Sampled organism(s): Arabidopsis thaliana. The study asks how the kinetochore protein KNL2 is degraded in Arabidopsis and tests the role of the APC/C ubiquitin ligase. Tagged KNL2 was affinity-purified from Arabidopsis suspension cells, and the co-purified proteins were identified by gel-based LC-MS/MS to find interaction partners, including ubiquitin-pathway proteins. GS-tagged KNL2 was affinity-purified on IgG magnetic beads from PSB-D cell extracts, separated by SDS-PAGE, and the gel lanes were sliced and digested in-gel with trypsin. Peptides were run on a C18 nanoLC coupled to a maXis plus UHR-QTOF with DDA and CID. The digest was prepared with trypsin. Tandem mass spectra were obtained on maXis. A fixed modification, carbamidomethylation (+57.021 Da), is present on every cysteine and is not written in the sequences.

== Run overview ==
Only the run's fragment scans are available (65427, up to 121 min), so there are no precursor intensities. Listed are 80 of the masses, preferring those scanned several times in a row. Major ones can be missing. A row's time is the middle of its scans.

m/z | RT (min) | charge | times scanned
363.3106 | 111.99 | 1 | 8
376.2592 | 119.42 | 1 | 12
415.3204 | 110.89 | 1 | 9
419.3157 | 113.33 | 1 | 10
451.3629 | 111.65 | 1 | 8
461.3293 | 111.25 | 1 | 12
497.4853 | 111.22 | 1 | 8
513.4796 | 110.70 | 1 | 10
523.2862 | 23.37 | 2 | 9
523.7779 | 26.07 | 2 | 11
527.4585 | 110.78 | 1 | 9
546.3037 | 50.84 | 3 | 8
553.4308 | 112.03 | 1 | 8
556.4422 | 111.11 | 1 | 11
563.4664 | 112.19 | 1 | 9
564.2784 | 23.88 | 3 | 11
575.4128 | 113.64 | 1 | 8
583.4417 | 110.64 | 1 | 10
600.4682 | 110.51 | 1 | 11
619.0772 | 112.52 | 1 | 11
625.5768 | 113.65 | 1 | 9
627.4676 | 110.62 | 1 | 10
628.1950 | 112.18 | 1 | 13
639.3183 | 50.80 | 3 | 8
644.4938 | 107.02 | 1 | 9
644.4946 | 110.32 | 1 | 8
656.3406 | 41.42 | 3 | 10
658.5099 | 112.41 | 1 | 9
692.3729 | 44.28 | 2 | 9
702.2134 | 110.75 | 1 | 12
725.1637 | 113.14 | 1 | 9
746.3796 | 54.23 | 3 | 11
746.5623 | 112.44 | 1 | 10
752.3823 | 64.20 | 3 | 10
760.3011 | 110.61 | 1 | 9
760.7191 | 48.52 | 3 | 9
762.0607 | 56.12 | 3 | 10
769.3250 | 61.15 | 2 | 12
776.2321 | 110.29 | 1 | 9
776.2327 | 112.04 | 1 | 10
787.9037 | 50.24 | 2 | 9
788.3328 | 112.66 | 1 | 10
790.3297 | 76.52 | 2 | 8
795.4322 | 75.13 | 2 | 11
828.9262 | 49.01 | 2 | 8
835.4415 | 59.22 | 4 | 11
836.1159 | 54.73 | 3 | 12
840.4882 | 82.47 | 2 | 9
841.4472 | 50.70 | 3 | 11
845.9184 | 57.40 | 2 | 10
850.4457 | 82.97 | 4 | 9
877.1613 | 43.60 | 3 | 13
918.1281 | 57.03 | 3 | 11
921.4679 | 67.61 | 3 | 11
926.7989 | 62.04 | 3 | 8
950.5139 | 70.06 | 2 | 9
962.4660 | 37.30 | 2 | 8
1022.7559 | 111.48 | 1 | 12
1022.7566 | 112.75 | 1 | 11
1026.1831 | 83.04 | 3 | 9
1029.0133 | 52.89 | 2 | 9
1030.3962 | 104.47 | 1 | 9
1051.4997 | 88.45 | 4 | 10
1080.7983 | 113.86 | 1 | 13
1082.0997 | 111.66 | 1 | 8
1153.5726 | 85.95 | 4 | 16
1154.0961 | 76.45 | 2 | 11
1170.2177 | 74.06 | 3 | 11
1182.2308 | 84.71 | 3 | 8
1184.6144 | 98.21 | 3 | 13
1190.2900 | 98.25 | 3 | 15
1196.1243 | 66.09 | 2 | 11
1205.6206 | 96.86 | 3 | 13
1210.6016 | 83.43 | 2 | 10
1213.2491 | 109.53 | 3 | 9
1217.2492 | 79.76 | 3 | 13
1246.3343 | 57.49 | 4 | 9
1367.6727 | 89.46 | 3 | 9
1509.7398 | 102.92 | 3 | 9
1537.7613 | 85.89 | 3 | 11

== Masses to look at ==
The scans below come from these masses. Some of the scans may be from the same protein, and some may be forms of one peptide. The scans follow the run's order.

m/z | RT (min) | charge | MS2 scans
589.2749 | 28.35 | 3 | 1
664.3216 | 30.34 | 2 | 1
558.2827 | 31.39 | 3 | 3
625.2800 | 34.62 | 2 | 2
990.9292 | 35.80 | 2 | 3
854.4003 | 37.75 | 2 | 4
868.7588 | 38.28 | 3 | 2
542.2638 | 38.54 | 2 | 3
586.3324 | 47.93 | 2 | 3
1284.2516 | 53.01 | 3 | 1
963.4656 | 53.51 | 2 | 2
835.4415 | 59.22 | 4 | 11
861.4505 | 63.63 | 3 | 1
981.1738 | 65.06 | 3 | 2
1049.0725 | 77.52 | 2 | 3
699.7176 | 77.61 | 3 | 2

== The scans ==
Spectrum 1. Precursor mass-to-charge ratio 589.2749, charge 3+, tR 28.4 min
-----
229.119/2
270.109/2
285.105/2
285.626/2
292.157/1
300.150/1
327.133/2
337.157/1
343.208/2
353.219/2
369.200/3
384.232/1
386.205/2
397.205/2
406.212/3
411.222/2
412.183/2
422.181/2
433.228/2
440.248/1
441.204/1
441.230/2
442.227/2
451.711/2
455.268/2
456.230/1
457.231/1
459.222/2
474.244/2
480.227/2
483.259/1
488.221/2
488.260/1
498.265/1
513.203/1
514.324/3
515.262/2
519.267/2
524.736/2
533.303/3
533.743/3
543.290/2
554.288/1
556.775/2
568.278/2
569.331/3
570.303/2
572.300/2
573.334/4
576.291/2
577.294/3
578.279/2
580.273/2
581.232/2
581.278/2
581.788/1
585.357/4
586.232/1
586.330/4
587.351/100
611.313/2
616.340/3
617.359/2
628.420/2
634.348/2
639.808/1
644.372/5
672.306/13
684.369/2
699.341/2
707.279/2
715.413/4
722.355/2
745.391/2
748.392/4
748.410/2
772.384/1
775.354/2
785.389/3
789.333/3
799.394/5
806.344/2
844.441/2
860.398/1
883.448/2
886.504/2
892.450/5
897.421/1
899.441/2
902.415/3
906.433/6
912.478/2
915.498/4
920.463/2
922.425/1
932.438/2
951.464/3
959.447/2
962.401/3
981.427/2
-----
Sequences that fit:
#1 SDFHGYVSSISESHGR at M+1 | 55%
Protein: Vacuolar protein sorting-associated protein 54, chloroplastic (VPS54, F4JT76), if the peptide is right
Ion assignments:
| m/z | ion |
|---|---|
| 369.200 | y(3) |
| 456.230 | y(4) |
| 480.227 | y(9)²⁺ |
| 639.808 | y(12)²⁺ |
| 672.306 | y(6) |
| 707.279 | b(6) |
| 785.389 | y(7) |
| 806.344 | b(7) |
| 959.447 | y(9) |
| 962.401 | b(9)-H2O |

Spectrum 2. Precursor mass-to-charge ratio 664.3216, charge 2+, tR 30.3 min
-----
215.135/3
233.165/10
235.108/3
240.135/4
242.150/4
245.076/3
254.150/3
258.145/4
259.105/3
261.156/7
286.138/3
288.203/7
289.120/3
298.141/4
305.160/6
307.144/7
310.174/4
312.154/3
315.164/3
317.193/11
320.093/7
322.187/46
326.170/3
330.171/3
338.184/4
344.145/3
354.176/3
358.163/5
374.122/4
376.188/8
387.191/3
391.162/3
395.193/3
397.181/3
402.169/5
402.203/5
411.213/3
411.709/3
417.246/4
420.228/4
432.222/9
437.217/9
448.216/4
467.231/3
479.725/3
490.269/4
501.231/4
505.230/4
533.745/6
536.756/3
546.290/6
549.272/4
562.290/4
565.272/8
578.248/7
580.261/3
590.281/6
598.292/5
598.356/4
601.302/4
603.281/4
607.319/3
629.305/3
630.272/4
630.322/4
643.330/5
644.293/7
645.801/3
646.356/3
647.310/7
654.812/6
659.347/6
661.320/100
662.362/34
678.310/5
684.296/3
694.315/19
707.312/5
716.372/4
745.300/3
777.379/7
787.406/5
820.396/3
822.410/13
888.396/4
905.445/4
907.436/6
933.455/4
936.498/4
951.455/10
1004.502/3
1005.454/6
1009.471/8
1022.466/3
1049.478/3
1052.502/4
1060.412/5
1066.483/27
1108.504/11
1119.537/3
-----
Sequences that fit:
#1 FLDEKEQDFR at M+1 | 99%
Protein: Phosphatidate phosphatase PAH2 (PAH2, Q9FMN2)
Ion assignments:
| m/z | ion |
|---|---|
| 233.165 | a(2) |
| 261.156 | b(2) |
| 305.160 | y(2)-NH3 |
| 322.187 | y(2) |
| 358.163 | internal-LDE |
| 376.188 | b(3) |
| 387.191 | internal-EKE |
| 391.162 | internal-QDF |
| 411.709 | y(6)²⁺ |
| 437.217 | y(3) |
| 501.231 | internal-KEQD |
| 505.230 | b(4) |
| 533.745 | y(8)²⁺ |
| 565.272 | y(4) |
| 590.281 | y(9)²⁺ |
| 654.812 | parent-H2O²⁺ |
| 694.315 | y(5) |
| 822.410 | y(6) |
| 951.455 | y(7) |
| 1005.454 | b(8) |
| 1066.483 | y(8) |

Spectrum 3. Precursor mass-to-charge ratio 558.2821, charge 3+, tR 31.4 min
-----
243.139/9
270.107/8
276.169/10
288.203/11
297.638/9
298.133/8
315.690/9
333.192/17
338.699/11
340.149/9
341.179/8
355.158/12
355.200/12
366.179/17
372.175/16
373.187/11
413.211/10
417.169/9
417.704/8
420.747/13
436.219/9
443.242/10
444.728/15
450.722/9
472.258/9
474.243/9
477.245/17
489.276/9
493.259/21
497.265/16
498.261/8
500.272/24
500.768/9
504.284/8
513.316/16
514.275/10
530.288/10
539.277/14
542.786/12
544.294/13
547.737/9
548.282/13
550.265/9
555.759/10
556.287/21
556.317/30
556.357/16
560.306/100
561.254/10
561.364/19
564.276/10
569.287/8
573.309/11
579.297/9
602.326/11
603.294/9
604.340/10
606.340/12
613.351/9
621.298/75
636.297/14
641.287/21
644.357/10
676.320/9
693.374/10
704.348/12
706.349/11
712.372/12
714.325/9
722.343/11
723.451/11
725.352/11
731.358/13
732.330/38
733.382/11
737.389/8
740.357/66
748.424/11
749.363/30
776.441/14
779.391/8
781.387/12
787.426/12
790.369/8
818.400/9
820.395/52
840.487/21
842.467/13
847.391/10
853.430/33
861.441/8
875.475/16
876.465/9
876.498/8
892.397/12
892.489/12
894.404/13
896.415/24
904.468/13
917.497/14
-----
Sequences that fit:
#1 NEKPGDVLAQGSGSWK | 99%
Protein: Phosphatidate phosphatase PAH2 (PAH2, Q9FMN2)
Ion assignments:
| m/z | ion |
|---|---|
| 270.107 | internal-PGD |
| 333.192 | y(2) |
| 355.158 | b(3)-NH3 |
| 355.200 | internal-EKP |
| 366.179 | y(7)-H2O²⁺ |
| 477.245 | y(4) |
| 564.276 | y(5) |
| 621.298 | y(6) |
| 641.287 | b(6) |
| 722.343 | b(7)-H2O |
| 732.330 | y(7)-NH3 |
| 740.357 | b(7) |
| 749.363 | y(7) |
| 820.395 | y(8) |

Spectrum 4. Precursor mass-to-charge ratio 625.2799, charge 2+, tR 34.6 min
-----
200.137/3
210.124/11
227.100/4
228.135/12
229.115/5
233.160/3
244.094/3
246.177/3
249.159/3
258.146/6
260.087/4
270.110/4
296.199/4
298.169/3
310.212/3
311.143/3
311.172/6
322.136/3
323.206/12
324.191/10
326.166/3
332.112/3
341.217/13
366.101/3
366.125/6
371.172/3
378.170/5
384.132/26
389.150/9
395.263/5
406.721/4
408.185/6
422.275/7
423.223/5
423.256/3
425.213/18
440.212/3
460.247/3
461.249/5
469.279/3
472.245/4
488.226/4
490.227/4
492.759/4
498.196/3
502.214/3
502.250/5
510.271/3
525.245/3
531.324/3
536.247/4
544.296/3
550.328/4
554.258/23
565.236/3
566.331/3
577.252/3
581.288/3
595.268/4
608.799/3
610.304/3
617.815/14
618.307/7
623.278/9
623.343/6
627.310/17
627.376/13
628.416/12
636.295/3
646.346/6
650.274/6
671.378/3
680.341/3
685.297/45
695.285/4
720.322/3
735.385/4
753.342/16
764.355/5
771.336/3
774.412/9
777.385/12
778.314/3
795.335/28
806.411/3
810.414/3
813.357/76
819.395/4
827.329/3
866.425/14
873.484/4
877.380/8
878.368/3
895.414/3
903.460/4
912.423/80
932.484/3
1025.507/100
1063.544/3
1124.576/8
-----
Sequences that fit:
#1 DMHISAGDFEK | 90%
Protein: Phosphatidate phosphatase PAH2 (PAH2, Q9FMN2)
Ion assignments:
| m/z | ion |
|---|---|
| 258.146 | y(2)-H2O |
| 366.125 | b(3)-H2O |
| 384.132 | b(3) |
| 423.223 | y(3) |
| 502.250 | y(9)²⁺ |
| 577.252 | y(5)-H2O |
| 595.268 | y(5) |
| 753.342 | y(7) |
| 827.329 | b(8) |
| 866.425 | y(8) |

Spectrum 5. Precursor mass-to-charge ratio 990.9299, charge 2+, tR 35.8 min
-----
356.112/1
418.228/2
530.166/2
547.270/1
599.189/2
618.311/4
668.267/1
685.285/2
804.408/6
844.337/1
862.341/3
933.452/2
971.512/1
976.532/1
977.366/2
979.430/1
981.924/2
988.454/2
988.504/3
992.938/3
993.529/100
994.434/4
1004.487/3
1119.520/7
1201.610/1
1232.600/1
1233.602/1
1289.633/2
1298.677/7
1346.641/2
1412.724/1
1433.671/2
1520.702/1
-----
Sequences that fit:
#1 EDESSSGGLDAESVAESSPK | 99%
Protein: Phosphatidate phosphatase PAH2 (PAH2, Q9FMN2)
Ion assignments:
| m/z | ion |
|---|---|
| 356.112 | b(3)-H2O |
| 418.228 | y(4) |
| 530.166 | b(5)-H2O |
| 547.270 | y(5) |
| 618.311 | y(6) |
| 804.408 | y(8) |
| 844.337 | b(9)-H2O |
| 862.341 | b(9) |
| 933.452 | y(9) |
| 977.366 | b(10) |
| 981.924 | parent-H2O²⁺ |
| 1004.487 | y(10) |
| 1119.520 | y(11) |
| 1232.600 | y(12) |
| 1233.602 | y(12) 13C |
| 1346.641 | y(14) |
| 1433.671 | y(15) |
| 1520.702 | y(16) |

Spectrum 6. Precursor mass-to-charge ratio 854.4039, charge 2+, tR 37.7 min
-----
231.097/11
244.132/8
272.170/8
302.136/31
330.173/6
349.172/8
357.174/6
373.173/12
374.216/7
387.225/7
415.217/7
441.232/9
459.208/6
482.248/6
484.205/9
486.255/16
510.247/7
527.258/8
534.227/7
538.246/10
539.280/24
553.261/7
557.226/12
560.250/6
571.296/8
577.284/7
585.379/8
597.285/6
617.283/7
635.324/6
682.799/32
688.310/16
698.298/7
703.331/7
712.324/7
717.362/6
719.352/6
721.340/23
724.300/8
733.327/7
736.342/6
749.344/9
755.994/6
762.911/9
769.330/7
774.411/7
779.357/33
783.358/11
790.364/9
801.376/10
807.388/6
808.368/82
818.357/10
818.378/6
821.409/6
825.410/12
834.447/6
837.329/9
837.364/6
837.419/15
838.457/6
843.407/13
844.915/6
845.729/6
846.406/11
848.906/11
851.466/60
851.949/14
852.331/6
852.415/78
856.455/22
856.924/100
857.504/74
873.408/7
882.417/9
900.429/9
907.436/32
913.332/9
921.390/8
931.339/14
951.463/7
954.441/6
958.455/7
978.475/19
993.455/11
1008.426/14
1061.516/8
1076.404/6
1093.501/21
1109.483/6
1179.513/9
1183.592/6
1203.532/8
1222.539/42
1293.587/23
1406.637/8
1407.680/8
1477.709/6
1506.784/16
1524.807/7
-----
Sequences that fit:
#1 TEALAEDAVSGSDLDSK | 99%
Protein: Phosphatidate phosphatase PAH2 (PAH2, Q9FMN2)
Ion assignments:
| m/z | ion |
|---|---|
| 231.097 | b(2) |
| 302.136 | b(3) |
| 349.172 | y(3) |
| 373.173 | internal-DAVS |
| 387.225 | a(4) |
| 415.217 | b(4) |
| 486.255 | b(5) |
| 538.246 | y(11)-H2O²⁺ |
| 560.250 | y(5)-NH3 |
| 577.284 | y(5) |
| 597.285 | b(6)-H2O |
| 703.331 | y(7)-H2O |
| 712.324 | b(7)-H2O |
| 721.340 | y(7) |
| 783.358 | b(8)-H2O |
| 790.364 | y(8)-H2O |
| 801.376 | b(8) |
| 808.368 | y(8) |
| 882.417 | b(9)-H2O |
| 900.429 | b(9) |
| 907.436 | y(9) |
| 978.475 | y(10) |
| 1093.501 | y(11) |
| 1222.539 | y(12) |
| 1293.587 | y(13) |
| 1477.709 | y(15) |

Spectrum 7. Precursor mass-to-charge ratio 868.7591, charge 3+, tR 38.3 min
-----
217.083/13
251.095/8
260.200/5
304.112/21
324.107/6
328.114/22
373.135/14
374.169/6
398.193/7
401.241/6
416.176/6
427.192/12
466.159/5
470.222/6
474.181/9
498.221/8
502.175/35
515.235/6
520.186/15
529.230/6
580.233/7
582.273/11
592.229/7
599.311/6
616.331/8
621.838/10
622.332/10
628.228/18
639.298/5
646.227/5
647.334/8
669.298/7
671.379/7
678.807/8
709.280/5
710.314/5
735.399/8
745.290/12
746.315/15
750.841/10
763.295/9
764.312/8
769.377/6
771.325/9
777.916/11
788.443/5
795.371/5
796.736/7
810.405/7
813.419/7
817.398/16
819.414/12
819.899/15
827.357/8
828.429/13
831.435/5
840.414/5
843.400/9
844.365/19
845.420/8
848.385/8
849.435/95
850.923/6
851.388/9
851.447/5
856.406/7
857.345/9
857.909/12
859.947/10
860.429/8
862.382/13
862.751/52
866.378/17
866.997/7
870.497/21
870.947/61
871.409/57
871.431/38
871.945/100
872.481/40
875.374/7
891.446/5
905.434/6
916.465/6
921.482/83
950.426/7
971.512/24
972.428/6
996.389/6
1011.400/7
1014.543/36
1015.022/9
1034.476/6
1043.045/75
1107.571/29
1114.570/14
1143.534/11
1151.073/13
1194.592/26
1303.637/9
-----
Sequences that fit:
#1 SESSEGSVVSDAQVKPTVSPESLER | 99%
Protein: Vacuolar protein sorting-associated protein 54, chloroplastic (VPS54, F4JT76)
Ion assignments:
| m/z | ion |
|---|---|
| 217.083 | b(2) |
| 304.112 | b(3) |
| 373.135 | b(4)-H2O |
| 502.175 | b(5)-H2O |
| 520.186 | b(5) |
| 621.838 | y(11)²⁺ |
| 646.227 | b(7)-H2O |
| 671.379 | y(12)²⁺ |
| 735.399 | y(13)²⁺ |
| 745.290 | b(8)-H2O |
| 796.736 | y(23)³⁺ |
| 817.398 | y(7) |
| 819.414 | y(15)-H2O²⁺ |
| 828.429 | y(15)²⁺ |
| 844.365 | b(9)-H2O |
| 862.382 | b(9) |
| 862.751 | parent-H2O³⁺ |
| 871.945 | y(16)²⁺ |
| 916.465 | y(8) |
| 921.482 | y(17)²⁺ |
| 1014.543 | y(19)²⁺ |
| 1043.045 | y(20)²⁺ |
| 1107.571 | y(21)²⁺ |
| 1114.570 | y(10) |
| 1151.073 | b(23)²⁺ |
| 1194.592 | y(23)²⁺ |

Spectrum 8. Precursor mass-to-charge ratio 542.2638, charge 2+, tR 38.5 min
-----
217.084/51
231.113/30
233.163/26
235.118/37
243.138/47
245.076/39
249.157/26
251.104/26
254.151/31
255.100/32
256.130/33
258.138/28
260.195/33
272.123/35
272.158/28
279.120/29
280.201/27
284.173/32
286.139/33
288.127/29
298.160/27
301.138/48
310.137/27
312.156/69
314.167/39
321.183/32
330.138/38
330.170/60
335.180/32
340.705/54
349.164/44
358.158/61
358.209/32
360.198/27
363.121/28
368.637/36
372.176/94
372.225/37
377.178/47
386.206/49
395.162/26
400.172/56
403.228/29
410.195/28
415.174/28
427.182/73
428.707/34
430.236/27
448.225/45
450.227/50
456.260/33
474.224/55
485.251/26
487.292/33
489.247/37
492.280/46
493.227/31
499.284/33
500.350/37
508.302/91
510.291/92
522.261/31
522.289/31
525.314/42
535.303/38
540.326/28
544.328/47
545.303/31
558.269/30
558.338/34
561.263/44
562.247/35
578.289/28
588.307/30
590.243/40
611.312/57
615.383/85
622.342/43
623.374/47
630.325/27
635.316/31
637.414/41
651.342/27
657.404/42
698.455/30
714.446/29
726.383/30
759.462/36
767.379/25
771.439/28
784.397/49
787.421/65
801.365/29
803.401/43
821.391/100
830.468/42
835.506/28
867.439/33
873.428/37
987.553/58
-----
Sequences that fit:
#1 DTDEISYLK | 90%
Protein: Phosphatidate phosphatase PAH2 (PAH2, Q9FMN2)
Ion assignments:
| m/z | ion |
|---|---|
| 217.084 | b(2) |
| 260.195 | y(2) |
| 492.280 | y(4)-H2O |
| 510.291 | y(4) |
| 623.374 | y(5) |
| 867.439 | y(7) |

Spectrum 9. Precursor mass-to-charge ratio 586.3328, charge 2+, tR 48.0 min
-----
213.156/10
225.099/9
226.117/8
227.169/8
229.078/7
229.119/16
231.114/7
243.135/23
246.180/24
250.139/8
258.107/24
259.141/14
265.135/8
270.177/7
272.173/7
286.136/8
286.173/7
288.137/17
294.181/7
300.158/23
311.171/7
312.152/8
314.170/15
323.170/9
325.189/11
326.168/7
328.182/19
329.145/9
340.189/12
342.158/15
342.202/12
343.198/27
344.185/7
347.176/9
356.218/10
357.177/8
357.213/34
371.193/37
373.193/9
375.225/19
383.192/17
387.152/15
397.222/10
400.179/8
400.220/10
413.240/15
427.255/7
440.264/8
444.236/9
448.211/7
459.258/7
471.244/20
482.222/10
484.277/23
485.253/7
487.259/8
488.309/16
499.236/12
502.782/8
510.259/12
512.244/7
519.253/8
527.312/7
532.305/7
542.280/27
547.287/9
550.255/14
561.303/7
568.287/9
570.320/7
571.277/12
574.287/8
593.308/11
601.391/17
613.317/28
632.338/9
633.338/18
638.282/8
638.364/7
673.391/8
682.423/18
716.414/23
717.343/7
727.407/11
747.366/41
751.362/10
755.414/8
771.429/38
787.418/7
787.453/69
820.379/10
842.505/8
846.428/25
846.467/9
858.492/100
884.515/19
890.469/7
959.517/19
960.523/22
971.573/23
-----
Sequences that fit:
#1 AEIAADLLEVK | 99%
Protein: Phosphatidate phosphatase PAH2 (PAH2, Q9FMN2)
Ion assignments:
| m/z | ion |
|---|---|
| 246.180 | y(2) |
| 258.107 | internal-AAD |
| 286.173 | a(3) |
| 314.170 | b(3) |
| 342.202 | internal-DLL |
| 356.218 | internal-LLE |
| 357.213 | y(3)-H2O |
| 371.193 | internal-IAAD |
| 375.225 | y(3) |
| 413.240 | internal-ADLL |
| 471.244 | internal-DLLE |
| 488.309 | y(4) |
| 571.277 | b(6) |
| 601.391 | y(5) |
| 716.414 | y(6) |
| 787.453 | y(7) |
| 858.492 | y(8) |
| 971.573 | y(9) |

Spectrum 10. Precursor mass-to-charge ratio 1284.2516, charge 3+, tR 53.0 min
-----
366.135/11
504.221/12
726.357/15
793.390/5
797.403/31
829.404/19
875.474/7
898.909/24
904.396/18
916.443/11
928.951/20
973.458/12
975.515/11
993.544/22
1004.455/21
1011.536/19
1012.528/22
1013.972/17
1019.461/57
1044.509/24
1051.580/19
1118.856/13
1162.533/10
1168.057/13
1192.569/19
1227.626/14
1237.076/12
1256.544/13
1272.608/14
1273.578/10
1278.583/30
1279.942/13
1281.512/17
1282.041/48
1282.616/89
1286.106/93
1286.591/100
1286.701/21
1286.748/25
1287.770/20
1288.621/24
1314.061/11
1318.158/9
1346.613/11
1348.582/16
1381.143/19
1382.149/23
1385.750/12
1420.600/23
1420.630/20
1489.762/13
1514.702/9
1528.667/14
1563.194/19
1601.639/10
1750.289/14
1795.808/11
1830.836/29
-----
Sequences that fit:
#1 APESVEIATLGSADQADMGSIGTSQEGSSTGSPVQDENK | 60%
Protein: Phosphatidate phosphatase PAH2 (PAH2, Q9FMN2), if the peptide is right
Ion assignments:
| m/z | ion |
|---|---|
| 797.403 | b(8) |
| 829.404 | y(7) |
| 904.396 | y(18)²⁺ |
| 916.443 | y(8) |
| 973.458 | y(9) |
| 1004.455 | y(20)²⁺ |
| 1011.536 | b(10) |
| 1278.583 | parent-NH3³⁺ |
| 1348.582 | y(27)²⁺ |
| 1420.600 | y(29)²⁺ |
| 1563.194 | y(32)²⁺ |

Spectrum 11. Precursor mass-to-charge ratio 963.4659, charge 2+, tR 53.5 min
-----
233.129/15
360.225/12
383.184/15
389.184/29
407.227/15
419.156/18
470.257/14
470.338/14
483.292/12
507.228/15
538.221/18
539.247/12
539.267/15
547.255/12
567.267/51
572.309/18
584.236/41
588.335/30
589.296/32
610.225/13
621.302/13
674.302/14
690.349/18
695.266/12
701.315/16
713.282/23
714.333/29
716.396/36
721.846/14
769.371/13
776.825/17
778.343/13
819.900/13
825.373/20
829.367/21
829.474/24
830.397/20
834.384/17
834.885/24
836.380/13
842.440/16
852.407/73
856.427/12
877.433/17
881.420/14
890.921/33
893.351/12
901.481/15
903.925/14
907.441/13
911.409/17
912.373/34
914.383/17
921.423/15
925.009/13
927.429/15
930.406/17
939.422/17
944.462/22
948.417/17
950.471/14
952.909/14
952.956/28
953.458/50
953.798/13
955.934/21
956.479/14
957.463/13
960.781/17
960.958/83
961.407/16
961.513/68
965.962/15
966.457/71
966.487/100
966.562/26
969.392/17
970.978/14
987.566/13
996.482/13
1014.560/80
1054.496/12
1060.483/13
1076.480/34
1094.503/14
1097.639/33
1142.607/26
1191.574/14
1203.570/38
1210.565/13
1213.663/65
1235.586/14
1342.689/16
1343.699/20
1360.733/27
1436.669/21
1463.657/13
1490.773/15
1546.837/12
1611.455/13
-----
Sequences that fit:
#1 SDSFFEAQGQLQDLNVK | 99%
Protein: Vacuolar protein sorting-associated protein 54, chloroplastic (VPS54, F4JT76)
Ion assignments:
| m/z | ion |
|---|---|
| 360.225 | y(3) |
| 419.156 | b(4)-H2O |
| 470.257 | y(8)-H2O²⁺ |
| 584.236 | b(5) |
| 588.335 | y(5) |
| 695.266 | b(6)-H2O |
| 713.282 | b(6) |
| 716.396 | y(6) |
| 829.474 | y(7) |
| 912.373 | b(8) |
| 969.392 | b(9) |
| 1014.560 | y(9) |
| 1142.607 | y(10) |
| 1213.663 | y(11) |
| 1342.689 | y(12) |
| 1343.699 | y(12) 13C |

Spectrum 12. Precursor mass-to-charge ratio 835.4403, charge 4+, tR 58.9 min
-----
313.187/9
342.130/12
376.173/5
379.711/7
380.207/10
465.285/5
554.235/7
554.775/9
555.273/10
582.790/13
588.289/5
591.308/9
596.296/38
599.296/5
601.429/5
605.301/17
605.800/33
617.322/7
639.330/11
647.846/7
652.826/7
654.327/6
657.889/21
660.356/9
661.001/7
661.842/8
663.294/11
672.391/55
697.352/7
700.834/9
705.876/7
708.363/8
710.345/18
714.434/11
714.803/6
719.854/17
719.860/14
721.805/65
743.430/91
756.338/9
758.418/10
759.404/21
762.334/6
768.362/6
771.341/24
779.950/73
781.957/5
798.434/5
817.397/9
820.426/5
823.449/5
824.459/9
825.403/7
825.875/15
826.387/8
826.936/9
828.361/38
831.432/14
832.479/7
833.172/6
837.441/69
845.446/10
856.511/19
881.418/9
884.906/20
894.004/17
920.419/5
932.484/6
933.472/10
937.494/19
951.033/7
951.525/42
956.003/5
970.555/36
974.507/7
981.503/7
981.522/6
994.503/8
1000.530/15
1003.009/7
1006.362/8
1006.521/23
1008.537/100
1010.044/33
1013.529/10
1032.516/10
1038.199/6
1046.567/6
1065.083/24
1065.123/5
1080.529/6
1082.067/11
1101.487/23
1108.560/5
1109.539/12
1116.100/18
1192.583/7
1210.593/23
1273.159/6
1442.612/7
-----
Sequences that fit: not identified

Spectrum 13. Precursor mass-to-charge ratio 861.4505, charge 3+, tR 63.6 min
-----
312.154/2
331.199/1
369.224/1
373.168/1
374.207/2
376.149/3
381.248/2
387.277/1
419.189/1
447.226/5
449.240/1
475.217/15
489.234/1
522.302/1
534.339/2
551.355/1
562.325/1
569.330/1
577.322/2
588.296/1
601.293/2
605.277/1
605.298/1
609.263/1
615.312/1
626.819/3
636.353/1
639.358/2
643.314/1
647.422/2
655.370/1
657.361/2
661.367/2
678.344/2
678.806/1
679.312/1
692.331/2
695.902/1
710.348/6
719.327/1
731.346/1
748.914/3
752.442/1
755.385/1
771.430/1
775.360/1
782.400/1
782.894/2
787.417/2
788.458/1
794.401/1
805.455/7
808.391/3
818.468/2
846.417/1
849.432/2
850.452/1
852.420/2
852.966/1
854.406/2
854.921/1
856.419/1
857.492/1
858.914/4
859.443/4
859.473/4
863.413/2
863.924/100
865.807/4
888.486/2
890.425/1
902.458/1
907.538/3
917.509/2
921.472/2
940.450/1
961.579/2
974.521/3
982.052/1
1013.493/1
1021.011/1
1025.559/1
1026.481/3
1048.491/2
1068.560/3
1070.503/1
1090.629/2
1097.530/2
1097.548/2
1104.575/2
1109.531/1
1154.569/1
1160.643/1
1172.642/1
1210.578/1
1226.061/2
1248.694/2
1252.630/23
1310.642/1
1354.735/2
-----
Sequences that fit: no confident match

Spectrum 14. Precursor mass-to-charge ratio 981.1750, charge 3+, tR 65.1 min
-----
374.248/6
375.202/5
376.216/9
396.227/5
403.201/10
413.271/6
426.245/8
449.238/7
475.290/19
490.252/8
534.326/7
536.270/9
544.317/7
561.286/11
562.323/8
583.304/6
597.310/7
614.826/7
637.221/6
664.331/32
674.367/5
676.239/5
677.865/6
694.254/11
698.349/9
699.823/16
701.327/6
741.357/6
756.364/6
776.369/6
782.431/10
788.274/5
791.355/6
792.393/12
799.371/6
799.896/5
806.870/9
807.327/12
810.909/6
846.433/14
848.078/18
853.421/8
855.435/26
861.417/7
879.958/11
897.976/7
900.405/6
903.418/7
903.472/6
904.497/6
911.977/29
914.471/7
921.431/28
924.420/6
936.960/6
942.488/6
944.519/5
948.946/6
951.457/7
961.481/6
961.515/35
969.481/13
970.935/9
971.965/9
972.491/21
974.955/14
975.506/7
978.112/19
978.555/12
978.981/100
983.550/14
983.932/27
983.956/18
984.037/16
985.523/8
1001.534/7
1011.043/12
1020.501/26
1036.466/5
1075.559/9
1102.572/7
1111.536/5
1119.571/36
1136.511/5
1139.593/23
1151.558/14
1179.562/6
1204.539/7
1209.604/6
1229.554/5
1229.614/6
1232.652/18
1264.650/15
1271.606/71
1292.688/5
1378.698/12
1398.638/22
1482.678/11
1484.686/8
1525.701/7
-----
Sequences that fit:
#1 GVGTVSGPFHPFGGAIDIIVVEQPDGTFK | 90%
Protein: Phosphatidate phosphatase PAH2 (PAH2, Q9FMN2)
Ion assignments:
| m/z | ion |
|---|---|
| 396.227 | b(5)-H2O |
| 583.304 | b(12)-H2O²⁺ |
| 664.331 | y(6) |
| 792.393 | y(7) |
| 846.433 | b(18)-H2O²⁺ |
| 855.435 | b(18)²⁺ |
| 879.958 | y(17)²⁺ |
| 903.418 | y(8)-H2O |
| 911.977 | b(19)²⁺ |
| 921.431 | y(8) |
| 961.515 | b(20)²⁺ |
| 975.506 | parent-NH3³⁺ |
| 1011.043 | b(21)²⁺ |
| 1020.501 | y(9) |
| 1075.559 | b(22)²⁺ |
| 1119.571 | y(10) |
| 1139.593 | b(23)²⁺ |
| 1232.652 | y(11) |
| 1264.650 | y(24)²⁺ |

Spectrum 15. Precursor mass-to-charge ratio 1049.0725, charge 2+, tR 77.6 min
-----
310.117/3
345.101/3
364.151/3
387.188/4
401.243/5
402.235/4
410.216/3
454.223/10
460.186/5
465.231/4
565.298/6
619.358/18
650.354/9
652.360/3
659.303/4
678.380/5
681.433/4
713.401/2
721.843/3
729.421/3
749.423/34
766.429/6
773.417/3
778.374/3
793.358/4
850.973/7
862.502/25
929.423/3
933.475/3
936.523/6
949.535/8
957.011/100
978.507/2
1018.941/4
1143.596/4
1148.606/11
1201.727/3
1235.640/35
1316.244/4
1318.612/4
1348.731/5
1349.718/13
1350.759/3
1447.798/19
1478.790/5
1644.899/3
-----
Sequences that fit:
#1 ALPDGPVVISPDGLFPSLFR | 99%
Protein: Phosphatidate phosphatase PAH2 (PAH2, Q9FMN2)
Ion assignments:
| m/z | ion |
|---|---|
| 454.223 | b(5) |
| 565.298 | internal-PDGPVV |
| 619.358 | y(5) |
| 650.354 | b(7) |
| 749.423 | b(8) |
| 766.429 | y(6) |
| 850.973 | y(16)²⁺ |
| 862.502 | b(9) |
| 936.523 | y(8) |
| 949.535 | b(10) |
| 957.011 | y(18)²⁺ |
| 1143.596 | b(12)-H2O |
| 1148.606 | y(10) |
| 1235.640 | y(11) |
| 1348.731 | y(12) |
| 1447.798 | y(13) |
| 1478.790 | b(15) |

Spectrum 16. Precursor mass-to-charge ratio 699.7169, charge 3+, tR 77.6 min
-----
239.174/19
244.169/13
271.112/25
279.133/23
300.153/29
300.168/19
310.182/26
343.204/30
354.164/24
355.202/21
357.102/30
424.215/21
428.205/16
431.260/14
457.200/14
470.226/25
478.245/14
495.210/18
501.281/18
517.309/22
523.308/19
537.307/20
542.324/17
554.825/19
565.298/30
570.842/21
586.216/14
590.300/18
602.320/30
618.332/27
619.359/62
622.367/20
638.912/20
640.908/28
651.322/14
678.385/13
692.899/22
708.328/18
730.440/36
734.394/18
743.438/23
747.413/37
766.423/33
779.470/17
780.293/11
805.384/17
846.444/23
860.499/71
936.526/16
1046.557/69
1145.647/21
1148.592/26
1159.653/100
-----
Same neutral mass as scan 15, at another charge and at about the same time. Shared peaks include that scan's y(5), y(6), y(8) and y(10).
Sequences that fit:
#1 ALPDGPVVISPDGLFPSLFR | 90%
Protein: Phosphatidate phosphatase PAH2 (PAH2, Q9FMN2)
Ion assignments:
| m/z | ion |
|---|---|
| 310.182 | y(5)²⁺ |
| 431.260 | y(7)-H2O²⁺ |
| 602.320 | y(5)-NH3 |
| 618.332 | y(11)²⁺ |
| 619.359 | y(5) |
| 766.423 | y(6) |
| 936.526 | y(8) |
| 1148.592 | y(10) |

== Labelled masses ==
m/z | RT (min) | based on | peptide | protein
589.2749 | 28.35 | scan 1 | SDFHGYVSSISESHGR at M+1 (uncertain) | VPS54, if the peptide is right
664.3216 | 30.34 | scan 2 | FLDEKEQDFR at M+1 | PAH2
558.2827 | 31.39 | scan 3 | NEKPGDVLAQGSGSWK | PAH2
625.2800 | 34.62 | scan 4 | DMHISAGDFEK | PAH2
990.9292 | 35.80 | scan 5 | EDESSSGGLDAESVAESSPK | PAH2
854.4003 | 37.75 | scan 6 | TEALAEDAVSGSDLDSK | PAH2
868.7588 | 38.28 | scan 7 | SESSEGSVVSDAQVKPTVSPESLER | VPS54
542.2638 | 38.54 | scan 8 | DTDEISYLK | PAH2
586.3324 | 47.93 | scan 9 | AEIAADLLEVK | PAH2
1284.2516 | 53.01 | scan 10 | APESVEIATLGSADQADMGSIGTSQEGSSTGSPVQDENK (uncertain) | PAH2, if the peptide is right
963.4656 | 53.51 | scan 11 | SDSFFEAQGQLQDLNVK | VPS54
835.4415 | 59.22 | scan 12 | unknown | -
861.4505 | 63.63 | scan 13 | unknown | -
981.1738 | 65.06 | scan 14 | GVGTVSGPFHPFGGAIDIIVVEQPDGTFK | PAH2
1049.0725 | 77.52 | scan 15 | ALPDGPVVISPDGLFPSLFR | PAH2
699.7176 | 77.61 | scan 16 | ALPDGPVVISPDGLFPSLFR | PAH2

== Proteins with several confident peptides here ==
- Scans 2, 3, 4, 5, 6, 8, 9, 14, 15 and 16: 9 peptides of Phosphatidate phosphatase PAH2 (PAH2, Q9FMN2). These scans cover residues 14-42, 174-184, 246-255, 304-320, 369-379, 507-526, 626-641, 802-821 and 858-866 of its 930 residues. Scan 10 may belong here too.
- Scans 7 and 11: 2 peptides of Vacuolar protein sorting-associated protein 54, chloroplastic (VPS54, F4JT76). These scans cover residues 201-217 and 718-742 of its 1034 residues. Scan 1 may belong here too.